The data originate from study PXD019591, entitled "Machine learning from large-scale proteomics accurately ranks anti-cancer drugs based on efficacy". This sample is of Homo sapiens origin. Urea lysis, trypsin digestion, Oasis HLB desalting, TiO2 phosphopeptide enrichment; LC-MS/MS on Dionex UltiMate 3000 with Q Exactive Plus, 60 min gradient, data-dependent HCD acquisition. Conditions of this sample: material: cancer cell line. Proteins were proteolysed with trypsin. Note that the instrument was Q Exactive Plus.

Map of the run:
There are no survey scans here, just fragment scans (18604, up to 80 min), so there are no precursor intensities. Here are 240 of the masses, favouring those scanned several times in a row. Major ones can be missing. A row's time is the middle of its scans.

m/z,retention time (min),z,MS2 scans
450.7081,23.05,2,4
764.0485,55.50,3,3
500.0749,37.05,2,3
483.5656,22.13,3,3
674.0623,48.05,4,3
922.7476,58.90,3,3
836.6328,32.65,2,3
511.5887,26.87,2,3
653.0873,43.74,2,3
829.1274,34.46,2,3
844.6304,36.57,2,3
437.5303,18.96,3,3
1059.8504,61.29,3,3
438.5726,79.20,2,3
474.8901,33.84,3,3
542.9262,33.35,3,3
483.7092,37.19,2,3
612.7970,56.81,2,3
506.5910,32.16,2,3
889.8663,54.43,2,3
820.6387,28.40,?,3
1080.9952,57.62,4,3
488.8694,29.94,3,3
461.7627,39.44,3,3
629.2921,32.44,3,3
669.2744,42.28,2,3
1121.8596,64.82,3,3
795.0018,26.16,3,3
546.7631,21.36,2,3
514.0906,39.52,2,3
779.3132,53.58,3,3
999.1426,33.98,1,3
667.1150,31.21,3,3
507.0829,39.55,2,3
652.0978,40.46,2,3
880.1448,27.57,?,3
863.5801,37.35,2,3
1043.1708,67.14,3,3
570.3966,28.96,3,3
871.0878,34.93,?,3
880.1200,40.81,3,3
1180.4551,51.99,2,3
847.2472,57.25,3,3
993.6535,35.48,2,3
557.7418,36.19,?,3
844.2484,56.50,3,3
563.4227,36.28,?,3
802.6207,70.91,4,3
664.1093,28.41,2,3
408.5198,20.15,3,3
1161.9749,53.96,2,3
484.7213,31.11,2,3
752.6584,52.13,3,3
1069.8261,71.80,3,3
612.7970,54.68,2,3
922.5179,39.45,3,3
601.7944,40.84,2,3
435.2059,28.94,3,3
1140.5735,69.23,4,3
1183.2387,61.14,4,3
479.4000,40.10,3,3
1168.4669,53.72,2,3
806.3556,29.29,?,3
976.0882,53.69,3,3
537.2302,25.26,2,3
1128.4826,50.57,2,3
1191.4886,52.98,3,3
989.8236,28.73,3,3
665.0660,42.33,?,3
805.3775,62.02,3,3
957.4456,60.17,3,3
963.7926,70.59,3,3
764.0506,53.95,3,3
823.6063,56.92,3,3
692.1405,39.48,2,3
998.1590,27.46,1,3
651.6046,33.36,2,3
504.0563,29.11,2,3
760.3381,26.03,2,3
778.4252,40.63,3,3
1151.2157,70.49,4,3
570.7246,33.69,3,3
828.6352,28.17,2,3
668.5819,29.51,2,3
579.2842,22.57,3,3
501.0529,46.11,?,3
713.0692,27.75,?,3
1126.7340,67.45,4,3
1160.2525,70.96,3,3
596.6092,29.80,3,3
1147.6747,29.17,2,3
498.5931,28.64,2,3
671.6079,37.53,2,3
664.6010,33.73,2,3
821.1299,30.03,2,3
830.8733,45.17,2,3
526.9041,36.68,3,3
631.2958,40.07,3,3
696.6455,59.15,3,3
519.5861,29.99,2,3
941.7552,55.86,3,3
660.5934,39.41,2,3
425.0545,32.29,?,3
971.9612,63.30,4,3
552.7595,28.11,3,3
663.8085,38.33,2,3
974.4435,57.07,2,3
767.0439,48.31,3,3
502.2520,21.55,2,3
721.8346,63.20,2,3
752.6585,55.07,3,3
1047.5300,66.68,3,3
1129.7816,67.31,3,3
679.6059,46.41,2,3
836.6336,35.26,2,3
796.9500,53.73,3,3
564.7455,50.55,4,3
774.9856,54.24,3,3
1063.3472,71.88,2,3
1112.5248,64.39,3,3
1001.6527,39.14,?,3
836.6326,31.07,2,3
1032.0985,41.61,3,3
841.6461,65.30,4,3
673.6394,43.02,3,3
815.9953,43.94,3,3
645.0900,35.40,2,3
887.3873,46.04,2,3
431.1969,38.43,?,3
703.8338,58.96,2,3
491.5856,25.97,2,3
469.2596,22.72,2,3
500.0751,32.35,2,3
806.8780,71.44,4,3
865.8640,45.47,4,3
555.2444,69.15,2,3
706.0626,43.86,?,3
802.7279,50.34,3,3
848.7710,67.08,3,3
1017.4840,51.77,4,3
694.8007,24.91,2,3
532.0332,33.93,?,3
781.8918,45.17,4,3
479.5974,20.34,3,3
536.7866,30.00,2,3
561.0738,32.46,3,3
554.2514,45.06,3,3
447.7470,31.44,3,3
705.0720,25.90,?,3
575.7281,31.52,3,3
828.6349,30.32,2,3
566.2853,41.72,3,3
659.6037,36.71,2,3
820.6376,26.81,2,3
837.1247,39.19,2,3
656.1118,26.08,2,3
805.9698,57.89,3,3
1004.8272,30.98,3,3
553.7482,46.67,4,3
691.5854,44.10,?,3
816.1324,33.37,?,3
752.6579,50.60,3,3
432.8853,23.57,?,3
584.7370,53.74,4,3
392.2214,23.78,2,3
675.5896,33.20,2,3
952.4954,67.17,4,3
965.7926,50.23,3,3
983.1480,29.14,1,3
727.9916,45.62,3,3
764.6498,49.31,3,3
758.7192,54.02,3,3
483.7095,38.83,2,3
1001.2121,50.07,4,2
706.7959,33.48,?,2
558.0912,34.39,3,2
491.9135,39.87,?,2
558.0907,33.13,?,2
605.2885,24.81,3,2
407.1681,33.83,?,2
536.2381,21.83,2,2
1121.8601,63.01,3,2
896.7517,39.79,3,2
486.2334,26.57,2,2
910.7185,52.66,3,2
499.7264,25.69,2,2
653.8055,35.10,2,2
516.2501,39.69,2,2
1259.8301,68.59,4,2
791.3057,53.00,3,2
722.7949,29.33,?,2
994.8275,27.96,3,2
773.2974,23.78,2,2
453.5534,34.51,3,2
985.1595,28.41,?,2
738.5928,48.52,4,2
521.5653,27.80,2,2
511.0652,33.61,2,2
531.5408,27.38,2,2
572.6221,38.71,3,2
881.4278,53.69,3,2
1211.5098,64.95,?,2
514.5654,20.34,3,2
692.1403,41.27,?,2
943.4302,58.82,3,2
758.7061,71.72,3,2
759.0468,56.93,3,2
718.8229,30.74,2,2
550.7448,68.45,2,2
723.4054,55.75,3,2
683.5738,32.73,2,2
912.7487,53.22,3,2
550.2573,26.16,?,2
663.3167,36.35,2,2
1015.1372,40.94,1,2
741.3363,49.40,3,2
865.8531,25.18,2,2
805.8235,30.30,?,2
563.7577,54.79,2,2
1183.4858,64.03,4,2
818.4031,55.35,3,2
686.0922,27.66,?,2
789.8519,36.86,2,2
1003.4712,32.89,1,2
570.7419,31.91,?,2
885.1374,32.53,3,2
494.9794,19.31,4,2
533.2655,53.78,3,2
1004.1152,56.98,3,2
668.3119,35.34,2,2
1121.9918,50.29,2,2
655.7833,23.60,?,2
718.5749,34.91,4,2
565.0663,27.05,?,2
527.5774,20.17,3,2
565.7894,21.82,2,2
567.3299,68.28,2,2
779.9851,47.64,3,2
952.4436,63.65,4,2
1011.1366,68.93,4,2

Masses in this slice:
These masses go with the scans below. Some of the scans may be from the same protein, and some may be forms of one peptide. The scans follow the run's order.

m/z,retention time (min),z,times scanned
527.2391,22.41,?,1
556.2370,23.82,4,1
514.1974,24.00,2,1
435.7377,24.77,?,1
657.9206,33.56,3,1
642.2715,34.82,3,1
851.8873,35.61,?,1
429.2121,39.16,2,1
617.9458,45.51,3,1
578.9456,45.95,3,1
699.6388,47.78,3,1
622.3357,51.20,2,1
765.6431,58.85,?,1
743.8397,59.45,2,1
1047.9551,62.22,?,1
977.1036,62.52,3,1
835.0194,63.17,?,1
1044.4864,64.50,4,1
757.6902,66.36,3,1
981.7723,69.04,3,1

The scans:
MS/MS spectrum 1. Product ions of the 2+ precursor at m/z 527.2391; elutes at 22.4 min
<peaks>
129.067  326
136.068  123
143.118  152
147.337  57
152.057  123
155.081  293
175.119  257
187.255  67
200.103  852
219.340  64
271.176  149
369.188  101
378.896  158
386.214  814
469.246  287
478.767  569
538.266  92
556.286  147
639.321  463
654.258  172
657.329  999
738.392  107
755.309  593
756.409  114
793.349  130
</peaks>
Peak annotations:
175.119 y1 +R
386.214 y3 +PN
654.258 y5 +ST(ph)
755.309 y6 +T
129.067 b2 +AG
200.103 b3 +A
369.188 y3-NH3
556.286 y5-H3PO4
657.329 y6-H3PO4
Best hit: AGAVTST(ph)PNR
Certainty: probable
Runners-up: AGAVTS(ph)TPNR - unlikely
Same sequence; the site is what is uncertain.
Source protein: Protein phosphatase 1H (PPM1H, Q9ULR3)

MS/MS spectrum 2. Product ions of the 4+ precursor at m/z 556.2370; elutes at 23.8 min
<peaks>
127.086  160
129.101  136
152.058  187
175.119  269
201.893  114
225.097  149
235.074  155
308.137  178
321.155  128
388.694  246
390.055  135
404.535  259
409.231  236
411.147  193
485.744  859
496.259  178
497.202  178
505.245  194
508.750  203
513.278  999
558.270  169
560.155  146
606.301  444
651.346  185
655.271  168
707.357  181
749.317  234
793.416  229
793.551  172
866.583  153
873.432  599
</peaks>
Peak annotations:
175.119 y1 +R
409.231 y3 +PH
496.259 y4 +S
707.357 y6 +PN
225.097 b2 +HS
388.694 y7-H3PO4(2+)
873.432 y8-H3PO4
485.744 y9-H3PO4(2+)
606.301 y12-H3PO4(2+)
308.137 b3-H2O
Best hit: HSTPSNSSNPSGPPS(ph)PNSPHR via the M+1 peak
Certainty: likely
Runners-up: n/a
Source protein: Serine/threonine-protein kinase MRCK beta (CDC42BPB, Q9Y5S2), if the peptide is right

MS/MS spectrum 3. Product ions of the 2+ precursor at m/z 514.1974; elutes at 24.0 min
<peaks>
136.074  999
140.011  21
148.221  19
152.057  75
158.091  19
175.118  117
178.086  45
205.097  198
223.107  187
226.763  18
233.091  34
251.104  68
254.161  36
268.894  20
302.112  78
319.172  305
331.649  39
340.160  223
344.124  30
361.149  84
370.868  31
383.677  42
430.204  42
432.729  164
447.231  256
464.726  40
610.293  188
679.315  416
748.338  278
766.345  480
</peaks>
Peak annotations:
175.118 y1 +R
319.172 y3 +GS
447.231 y4 +Q
610.293 y5 +Y
251.104 b2 +YS
158.091 y1-NH3
430.204 y4-NH3
679.315 y6-H3PO4
340.160 y6-H3PO4(2+)
766.345 y7-H3PO4
383.677 y7-H3PO4(2+)
233.091 b2-H2O
223.107 a2
136.074 Imm-Y
Best hit: YSS(ph)YQGSR
Certainty: confident
Runners-up: n/a
Source protein: Partitioning defective 3 homolog (PARD3, Q8TEW0)

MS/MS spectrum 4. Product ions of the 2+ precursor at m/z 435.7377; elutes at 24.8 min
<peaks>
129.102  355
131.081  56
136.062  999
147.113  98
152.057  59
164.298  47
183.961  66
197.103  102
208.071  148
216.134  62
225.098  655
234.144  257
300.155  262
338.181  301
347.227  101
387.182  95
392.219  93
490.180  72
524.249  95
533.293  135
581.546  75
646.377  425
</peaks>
Peak annotations: -
Best hit: not identified

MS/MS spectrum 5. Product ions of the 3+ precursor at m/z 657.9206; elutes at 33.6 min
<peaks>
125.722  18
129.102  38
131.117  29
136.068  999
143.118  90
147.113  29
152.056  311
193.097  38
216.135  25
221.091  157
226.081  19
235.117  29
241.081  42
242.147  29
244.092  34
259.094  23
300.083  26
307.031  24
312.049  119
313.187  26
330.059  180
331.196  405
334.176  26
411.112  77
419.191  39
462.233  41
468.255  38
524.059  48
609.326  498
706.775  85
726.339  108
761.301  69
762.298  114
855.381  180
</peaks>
Peak annotations:
147.113 y1 +K
331.196 y3 +PS
468.255 y4 +H
726.339 y6 +EE
855.381 y7 +E
221.091 b2 +YG
334.176 b3 +L
462.233 b4 +Q
129.102 y1-H2O
216.135 y2-H2O
313.187 y3-H2O
419.191 y7-H2O(2+)
706.775 y12-H3PO4(2+)
761.301 b7-H3PO4
193.097 a2
Best hit: YGLQDS(ph)DEEEEEHPSK
Certainty: confident
Runners-up: n/a
Source protein: Nuclear pore complex protein Nup98-Nup96 (NUP98, P52948)

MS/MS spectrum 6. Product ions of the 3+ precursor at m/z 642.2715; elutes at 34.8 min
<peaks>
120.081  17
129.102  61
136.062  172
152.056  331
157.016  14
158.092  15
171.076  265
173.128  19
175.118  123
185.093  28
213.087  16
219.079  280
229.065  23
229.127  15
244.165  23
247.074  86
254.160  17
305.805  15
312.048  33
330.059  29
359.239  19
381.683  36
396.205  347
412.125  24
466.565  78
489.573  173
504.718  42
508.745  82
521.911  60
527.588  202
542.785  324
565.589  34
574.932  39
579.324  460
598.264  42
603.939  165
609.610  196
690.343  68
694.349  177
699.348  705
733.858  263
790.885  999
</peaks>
Peak annotations:
175.118 y1 +R
359.239 y3 +LA
579.324 y5 +GY
694.349 y6 +D
396.205 y7(2+) +P
542.785 y9(2+) +RH
699.348 y12(2+) +PTD
247.074 b2 +DM
158.092 y1-NH3
229.127 y2-NH3
690.343 y12-H2O(2+)
733.858 y13-H3PO4(2+)
790.885 y14-H3PO4(2+)
229.065 b2-H2O
219.079 a2
609.610 precursor-H3PO4(3+)
185.093 internal PD-CO
213.087 internal PD
Best hit: DMNS(ph)PTDRHPDGYLAR
Certainty: confident
Runners-up: n/a
Source protein: SLIT-ROBO Rho GTPase-activating protein 1 (SRGAP1, Q7Z6B7)

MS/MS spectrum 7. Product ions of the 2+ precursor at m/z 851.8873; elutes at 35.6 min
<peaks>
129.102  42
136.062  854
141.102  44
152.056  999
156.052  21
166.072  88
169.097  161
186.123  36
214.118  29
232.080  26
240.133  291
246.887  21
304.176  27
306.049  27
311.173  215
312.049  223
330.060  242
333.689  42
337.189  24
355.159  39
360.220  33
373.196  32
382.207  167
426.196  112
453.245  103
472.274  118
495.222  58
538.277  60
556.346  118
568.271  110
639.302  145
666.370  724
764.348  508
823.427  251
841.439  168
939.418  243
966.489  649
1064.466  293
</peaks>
Peak annotations:
472.274 y4
1064.466 y10
355.159 b4
426.196 b5 +A
568.271 b7 +AA
639.302 b8 +A
129.102 y1-H2O
966.489 y10-H3PO4
Best hit: GEPAAAAAPEAGAS(ph)PVEK
Certainty: probable
Runners-up: n/a
Source protein: Myristoylated alanine-rich C-kinase substrate (MARCKS, P29966)

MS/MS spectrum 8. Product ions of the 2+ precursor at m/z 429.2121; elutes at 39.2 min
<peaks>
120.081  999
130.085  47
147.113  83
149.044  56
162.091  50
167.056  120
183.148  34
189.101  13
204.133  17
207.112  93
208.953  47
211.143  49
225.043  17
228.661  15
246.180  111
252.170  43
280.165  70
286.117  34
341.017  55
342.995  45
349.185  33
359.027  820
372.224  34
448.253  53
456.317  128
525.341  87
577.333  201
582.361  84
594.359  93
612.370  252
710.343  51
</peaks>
Peak annotations:
147.113 y1 +K
246.180 y2 +V
456.317 y4 +PI
228.661 y4(2+)
710.343 y6 +SS(ph)
130.085 y1-NH3
525.341 y5-H3PO4
612.370 y6-H3PO4
207.112 a2
183.148 internal PI-CO
211.143 internal PI
120.081 Imm-F
Best hit: FSS(ph)PIVK
Certainty: likely
Runners-up: FS(ph)SPIVK - unlikely
Same sequence; the site is what is uncertain.
Source protein: Nuclear pore complex protein Nup153 (NUP153, P49790)

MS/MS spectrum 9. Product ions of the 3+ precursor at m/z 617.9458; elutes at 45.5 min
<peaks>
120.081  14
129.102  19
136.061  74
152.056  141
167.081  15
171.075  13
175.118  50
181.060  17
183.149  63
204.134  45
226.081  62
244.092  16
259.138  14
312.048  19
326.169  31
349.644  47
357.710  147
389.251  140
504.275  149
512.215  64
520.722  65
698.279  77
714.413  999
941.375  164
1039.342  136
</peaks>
Peak annotations:
175.118 y1 +R
389.251 y3 +LT
504.275 y4 +D
714.413 y6 +PL
357.710 y6(2+)
1039.342 b9
259.138 y2-NH3
512.215 b5-H3PO4
698.279 b7-H3PO4
349.644 b7-H3PO4(2+)
941.375 b9-H3PO4
520.722 b10-H3PO4(2+)
226.081 internal EN-H2O
244.092 internal EN
326.169 internal PLD
Best hit: GRNDS(ph)GEENVPLDLTR
Certainty: probable
Runners-up: n/a
Source protein: Rapamycin-insensitive companion of mTOR (RICTOR, Q6R327)

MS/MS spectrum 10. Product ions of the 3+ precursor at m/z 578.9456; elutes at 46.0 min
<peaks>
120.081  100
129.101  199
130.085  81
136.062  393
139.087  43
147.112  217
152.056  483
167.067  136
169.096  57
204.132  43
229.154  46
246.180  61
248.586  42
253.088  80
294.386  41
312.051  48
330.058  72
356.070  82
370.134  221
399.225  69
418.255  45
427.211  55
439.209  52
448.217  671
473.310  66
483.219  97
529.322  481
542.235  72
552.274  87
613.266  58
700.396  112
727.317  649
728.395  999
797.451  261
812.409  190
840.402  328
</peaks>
Peak annotations:
147.112 y1 +K
246.180 y2 +V
473.310 y5 +GGL
448.217 y9(2+)
427.211 b4
542.235 b5 +D
613.266 b6 +A
727.317 b8 +GG
840.402 b9 +L
129.101 y1-H2O
130.085 y1-NH3
229.154 y2-NH3
700.396 y8-H3PO4
797.451 y9-H3PO4
399.225 y9-H3PO4(2+)
439.209 y9-H2O(2+)
812.409 a9
120.081 Imm-F
Best hit: AFAHDAGGLPS(ph)GTGGLVK
Certainty: likely
Runners-up: AFAHDAGGLPSGT(ph)GGLVK - unlikely
Same sequence; the site is what is uncertain.
Source protein: Rapamycin-insensitive companion of mTOR (RICTOR, Q6R327)

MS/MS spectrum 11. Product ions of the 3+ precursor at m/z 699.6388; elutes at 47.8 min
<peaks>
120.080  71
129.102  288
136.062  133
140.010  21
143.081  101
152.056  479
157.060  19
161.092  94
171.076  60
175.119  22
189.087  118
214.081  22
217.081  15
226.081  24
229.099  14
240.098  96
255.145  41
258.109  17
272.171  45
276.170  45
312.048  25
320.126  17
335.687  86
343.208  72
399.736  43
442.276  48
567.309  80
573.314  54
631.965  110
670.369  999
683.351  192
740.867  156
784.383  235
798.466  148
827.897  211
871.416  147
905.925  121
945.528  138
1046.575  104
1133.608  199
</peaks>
Peak annotations:
175.119 y1 +R
272.171 y2 +P
343.208 y3 +A
442.276 y4 +V
573.314 y5 +M
670.369 y6 +P
335.687 y6(2+)
798.466 y7 +K
399.736 y7(2+)
945.528 y8 +F
1046.575 y9 +T
1133.608 y10 +S
567.309 y10(2+)
683.351 y12(2+) +TM
740.867 y13(2+) +D
784.383 y14(2+) +S
827.897 y15(2+) +S
871.416 y16(2+) +S
189.087 b2 +ST
255.145 y2-NH3
905.925 y17-H3PO4(2+)
171.076 b2-H2O
258.109 b3-H3PO4
161.092 a2
217.081 internal DT
229.099 internal PM
276.170 internal FK
320.126 internal TMS
120.080 Imm-F
Best hit: STS(ph)SSSDTMSTFKPMVAPR
Certainty: probable
Runners-up: STSS(ph)SSDTMSTFKPMVAPR - unlikely
Same sequence; the site is what is uncertain.
Source protein: SLIT-ROBO Rho GTPase-activating protein 1 (SRGAP1, Q7Z6B7)

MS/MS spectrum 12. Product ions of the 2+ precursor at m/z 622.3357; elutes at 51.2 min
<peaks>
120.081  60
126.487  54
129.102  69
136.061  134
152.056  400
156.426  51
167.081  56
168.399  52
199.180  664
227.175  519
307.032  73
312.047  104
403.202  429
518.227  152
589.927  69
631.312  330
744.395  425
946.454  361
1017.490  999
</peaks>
Peak annotations:
403.202 y3 +NNR
518.227 y4 +D
631.312 y5 +L
744.395 y6 +L
946.454 y8 +SD
1017.490 y9 +A
227.175 b2 +LL
199.180 a2
Best hit: LLASDLLDNNR
Certainty: confident
Runners-up: n/a
Source protein: Inhibitor of nuclear factor kappa-B kinase subunit epsilon (IKBKE, Q14164)

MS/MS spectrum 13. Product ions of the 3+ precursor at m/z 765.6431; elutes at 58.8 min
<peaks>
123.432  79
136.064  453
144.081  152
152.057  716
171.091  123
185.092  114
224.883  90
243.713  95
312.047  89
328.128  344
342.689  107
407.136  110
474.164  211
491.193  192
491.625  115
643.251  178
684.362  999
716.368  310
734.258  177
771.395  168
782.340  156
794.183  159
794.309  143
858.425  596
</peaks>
Peak annotations:
684.362 y5
342.689 y5(2+)
771.395 y6 +S
858.425 y7 +S
Best hit: C(cam)NEC(cam)GKTFT(ph)QMSSLVC(cam)HR
Certainty: unlikely
Runners-up: C(cam)NEC(cam)GKT(ph)FTQMSSLVC(cam)HR - unlikely
Same sequence; the site is what is uncertain.
Source protein: Zinc finger protein 816 (ZNF816, Q0VGE8), if the peptide is right

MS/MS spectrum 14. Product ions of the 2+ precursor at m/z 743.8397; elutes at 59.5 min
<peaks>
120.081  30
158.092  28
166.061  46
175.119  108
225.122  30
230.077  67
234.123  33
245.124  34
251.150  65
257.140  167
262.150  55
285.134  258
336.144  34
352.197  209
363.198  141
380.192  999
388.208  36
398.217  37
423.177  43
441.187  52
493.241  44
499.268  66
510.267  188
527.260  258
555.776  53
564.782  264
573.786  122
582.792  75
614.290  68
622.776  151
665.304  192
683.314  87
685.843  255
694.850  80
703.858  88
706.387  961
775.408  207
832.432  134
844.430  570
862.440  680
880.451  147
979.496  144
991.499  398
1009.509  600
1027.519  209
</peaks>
Peak annotations:
175.119 y1 +R
262.150 y2 +S
363.198 y3 +T
510.267 y4 +F
706.387 y6 +PV
622.776 y10(2+)
380.192 b3 +(ac)-SIH
527.260 b4 +F
614.290 b5 +S
158.092 y1-NH3
245.124 y2-NH3
493.241 y4-NH3
775.408 y7-H3PO4
388.208 y7-H3PO4(2+)
862.440 y8-H3PO4
1009.509 y9-H3PO4
573.786 y10-H3PO4(2+)
225.122 b2-H2O
683.314 b6-H3PO4
352.197 a3
499.268 a4
694.850 precursor-H3PO4(2+)
251.150 internal IH
257.140 internal HF-CO
285.134 internal HF
398.217 internal IHF
120.081 Imm-F
Best hit: (ac)-SIHFSS(ph)PVFTSR
Certainty: confident
Runners-up: n/a
Source protein: Keratin, type II cytoskeletal 7 (KRT7, P08729) (or a close relative)

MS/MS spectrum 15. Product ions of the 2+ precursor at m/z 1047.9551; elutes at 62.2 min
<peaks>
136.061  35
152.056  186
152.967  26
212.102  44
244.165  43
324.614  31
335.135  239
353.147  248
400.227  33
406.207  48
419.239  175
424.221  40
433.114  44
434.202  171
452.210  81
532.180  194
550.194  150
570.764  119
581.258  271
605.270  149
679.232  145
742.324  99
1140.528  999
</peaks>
Peak annotations:
244.165 y2 +PK
605.270 y5 +SNC(cam)
742.324 y6 +H
1140.528 y10
570.764 y10(2+)
550.194 b5
679.232 b6 +E
353.147 b4-H3PO4
433.114 b4-H2O
452.210 b5-H3PO4
532.180 b5-H2O
581.258 b6-H3PO4
Best hit: (pyro)-QAS(ph)TVEYLPGMLHSNC(cam)PK
Certainty: possible
Runners-up: (pyro)-QAST(ph)VEYLPGMLHSNC(cam)PK - possible
Same sequence; the site is what is uncertain.
Source protein: Nonsense-mediated mRNA decay factor SMG8 (SMG8, Q8ND04)

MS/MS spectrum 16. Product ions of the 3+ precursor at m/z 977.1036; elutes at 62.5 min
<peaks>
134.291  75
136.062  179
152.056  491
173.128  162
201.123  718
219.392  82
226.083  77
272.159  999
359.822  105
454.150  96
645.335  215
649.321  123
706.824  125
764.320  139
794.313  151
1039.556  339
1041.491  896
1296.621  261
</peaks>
Peak annotations:
645.335 y5
1039.556 y9
201.123 b2 +SL
272.159 b3 +A
1041.491 y19-H3PO4(2+)
173.128 a2
Best hit: SLAIPST(ph)PPNSPSHS(ph)PC(cam)PSPLPFEPR
Certainty: unlikely
Runners-up: SLAIPST(ph)PPNS(ph)PSHSPC(cam)PSPLPFEPR - unlikely; SLAIPS(ph)TPPNSPSHS(ph)PC(cam)PSPLPFEPR - unlikely; SLAIPS(ph)TPPNS(ph)PSHSPC(cam)PSPLPFEPR - unlikely
Same sequence; the site is what is uncertain.
Source protein: Trafficking kinesin-binding protein 2 (TRAK2, O60296), if the peptide is right

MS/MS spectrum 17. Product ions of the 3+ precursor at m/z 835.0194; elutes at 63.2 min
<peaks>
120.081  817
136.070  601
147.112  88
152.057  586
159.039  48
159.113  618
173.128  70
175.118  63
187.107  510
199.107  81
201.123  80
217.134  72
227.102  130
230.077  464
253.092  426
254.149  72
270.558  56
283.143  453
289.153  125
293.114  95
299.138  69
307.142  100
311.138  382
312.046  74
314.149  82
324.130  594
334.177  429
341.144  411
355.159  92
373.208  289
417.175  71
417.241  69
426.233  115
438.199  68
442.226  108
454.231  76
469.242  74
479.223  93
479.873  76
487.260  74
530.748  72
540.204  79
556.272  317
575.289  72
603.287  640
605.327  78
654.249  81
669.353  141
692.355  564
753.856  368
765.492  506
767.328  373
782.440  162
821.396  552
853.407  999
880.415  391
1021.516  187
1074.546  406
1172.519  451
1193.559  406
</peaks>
Peak annotations:
175.118 y1 +R
417.241 y3 +EL
605.327 y5 +ST
692.355 y6 +S
821.396 y7 +E
1021.516 y9 +SL
1193.559 y11 +GD
253.092 b2 +DH
324.130 b3 +A
753.856 y14-H3PO4(2+)
603.287 b6-H3PO4
417.175 internal PFGD
120.081 Imm-F
Best hit: DHAPS(ph)IPTS(ph)PFGDSLESSTELR
Certainty: probable
Runners-up: n/a
Source protein: Microtubule cross-linking factor 1 (MTCL1, Q9Y4B5)

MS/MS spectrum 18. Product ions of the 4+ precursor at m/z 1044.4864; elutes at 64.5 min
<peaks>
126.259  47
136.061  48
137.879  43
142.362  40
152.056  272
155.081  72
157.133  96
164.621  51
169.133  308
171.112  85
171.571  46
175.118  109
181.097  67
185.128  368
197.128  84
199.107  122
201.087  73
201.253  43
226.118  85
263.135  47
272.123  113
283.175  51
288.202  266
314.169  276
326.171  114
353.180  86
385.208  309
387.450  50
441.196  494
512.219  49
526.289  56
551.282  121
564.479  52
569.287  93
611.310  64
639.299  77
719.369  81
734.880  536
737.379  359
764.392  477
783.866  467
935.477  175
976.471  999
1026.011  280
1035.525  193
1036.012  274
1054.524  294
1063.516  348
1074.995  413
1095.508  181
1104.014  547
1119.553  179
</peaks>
Peak annotations:
175.118 y1 +R
288.202 y2 +L
764.392 y6
976.471 y8 +PD
783.866 y13(2+)
185.128 b2 +LA
314.169 b3 +E
385.208 b4 +A
569.287 b6 +PS
737.379 b8 +PA
935.477 b10 +PT
1119.553 b12 +PS
734.880 y13-H3PO4(2+)
1104.014 y20-H3PO4(2+)
551.282 b6-H2O
719.369 b8-H2O
157.133 a2
155.081 internal GP
169.133 internal PV-CO
171.112 internal LG
181.097 internal PT-H2O
197.128 internal PV
199.107 internal PT
201.087 internal AE
226.118 internal PQ
272.123 internal AEA
326.171 internal PVE
353.180 internal APSP
441.196 internal PVED
639.299 internal PTPVED
Best hit: LAEAPSPAPTPSPTPVEDLGPQTSTS(ph)PGRLS(ph)PDFAEELR
Certainty: unlikely
Runners-up: LAEAPSPAPTPSPT(ph)PVEDLGPQTSTSPGRLS(ph)PDFAEELR - unlikely; LAEAPSPAPTPSPTPVEDLGPQTS(ph)TSPGRLS(ph)PDFAEELR - unlikely; LAEAPSPAPTPSPTPVEDLGPQT(ph)STSPGRLS(ph)PDFAEELR - unlikely
Same sequence; the site is what is uncertain.
Source protein: a variant or close relative of Protein scribble homolog (SCRIB, Q14160), if the peptide is right

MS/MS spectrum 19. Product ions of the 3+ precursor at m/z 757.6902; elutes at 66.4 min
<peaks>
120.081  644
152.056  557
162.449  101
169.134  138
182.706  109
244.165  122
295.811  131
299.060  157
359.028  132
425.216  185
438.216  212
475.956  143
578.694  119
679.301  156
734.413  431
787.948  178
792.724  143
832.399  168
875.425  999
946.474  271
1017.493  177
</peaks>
Peak annotations:
244.165 y2 +PK
679.301 y6
875.425 y8 +PV
438.216 y8(2+)
946.474 y9 +A
1017.493 y10 +A
832.399 b7
425.216 b4-H3PO4
734.413 b7-H3PO4
120.081 Imm-F
Best hit: NQS(ph)LPVIMGSFAAPVC(cam)TSSPK
Certainty: probable
Runners-up: n/a
Source protein: Trafficking kinesin-binding protein 2 (TRAK2, O60296)

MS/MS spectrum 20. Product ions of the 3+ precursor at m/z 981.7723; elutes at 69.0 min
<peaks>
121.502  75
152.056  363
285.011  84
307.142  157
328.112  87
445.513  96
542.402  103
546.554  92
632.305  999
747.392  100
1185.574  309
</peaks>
Peak annotations:
307.142 y2 +C(cam)K
632.305 y5 +PLD
1185.574 y10
328.112 internal PDD
Best hit: TEESEPLPSC(cam)PGS(ph)PPLPDDLLPLDC(cam)K
Certainty: possible
Runners-up: TEESEPLPS(ph)C(cam)PGSPPLPDDLLPLDC(cam)K - unlikely; TEES(ph)EPLPSC(cam)PGSPPLPDDLLPLDC(cam)K - unlikely
Same sequence; the site is what is uncertain.
Source protein: STAGA complex 65 subunit gamma (SUPT7L, O94864), if the peptide is right

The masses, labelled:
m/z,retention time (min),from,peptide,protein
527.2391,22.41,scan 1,AGAVTST(ph)PNR (site uncertain),PPM1H
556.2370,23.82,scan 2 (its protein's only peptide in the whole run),HSTPSNSSNPSGPPS(ph)PNSPHR via the M+1 peak (uncertain),"CDC42BPB, if the peptide is right (rests on one peptide)"
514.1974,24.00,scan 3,YSS(ph)YQGSR,PARD3
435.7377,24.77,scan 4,no label,-
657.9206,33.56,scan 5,YGLQDS(ph)DEEEEEHPSK,NUP98
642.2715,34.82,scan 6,DMNS(ph)PTDRHPDGYLAR,SRGAP1
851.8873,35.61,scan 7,GEPAAAAAPEAGAS(ph)PVEK,MARCKS
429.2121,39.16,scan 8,FSS(ph)PIVK (site uncertain),NUP153
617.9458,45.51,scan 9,GRNDS(ph)GEENVPLDLTR,RICTOR
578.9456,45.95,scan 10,AFAHDAGGLPS(ph)GTGGLVK (site uncertain),RICTOR
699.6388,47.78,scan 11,STS(ph)SSSDTMSTFKPMVAPR (site uncertain),SRGAP1
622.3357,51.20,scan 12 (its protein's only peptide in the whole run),LLASDLLDNNR,IKBKE (rests on one peptide)
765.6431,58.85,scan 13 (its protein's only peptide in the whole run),C(cam)NEC(cam)GKTFT(ph)QMSSLVC(cam)HR (only a guess),"ZNF816, if the peptide is right (rests on one peptide)"
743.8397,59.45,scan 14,(ac)-SIHFSS(ph)PVFTSR,KRT7 (or a close relative)
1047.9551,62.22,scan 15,(pyro)-QAS(ph)TVEYLPGMLHSNC(cam)PK (site uncertain),SMG8
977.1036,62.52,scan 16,SLAIPST(ph)PPNSPSHS(ph)PC(cam)PSPLPFEPR (only a guess),"TRAK2, if the peptide is right"
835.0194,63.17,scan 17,DHAPS(ph)IPTS(ph)PFGDSLESSTELR,MTCL1
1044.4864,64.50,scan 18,LAEAPSPAPTPSPTPVEDLGPQTSTS(ph)PGRLS(ph)PDFAEELR (only a guess),"a variant or close relative of SCRIB, if the peptide is right"
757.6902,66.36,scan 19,NQS(ph)LPVIMGSFAAPVC(cam)TSSPK,TRAK2
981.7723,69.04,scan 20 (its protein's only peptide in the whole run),TEESEPLPSC(cam)PGS(ph)PPLPDDLLPLDC(cam)K (only a guess),"SUPT7L, if the peptide is right (rests on one peptide)"

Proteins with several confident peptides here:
- Scans 6 and 11: 2 peptides of SLIT-ROBO Rho GTPase-activating protein 1 (SRGAP1, Q7Z6B7). These scans cover residues 832-847 and 1027-1045 of its 1085 residues.
- Scans 9 and 10: 2 peptides of Rapamycin-insensitive companion of mTOR (RICTOR, Q6R327). These scans cover residues 17-32 and 1460-1477 of its 1708 residues.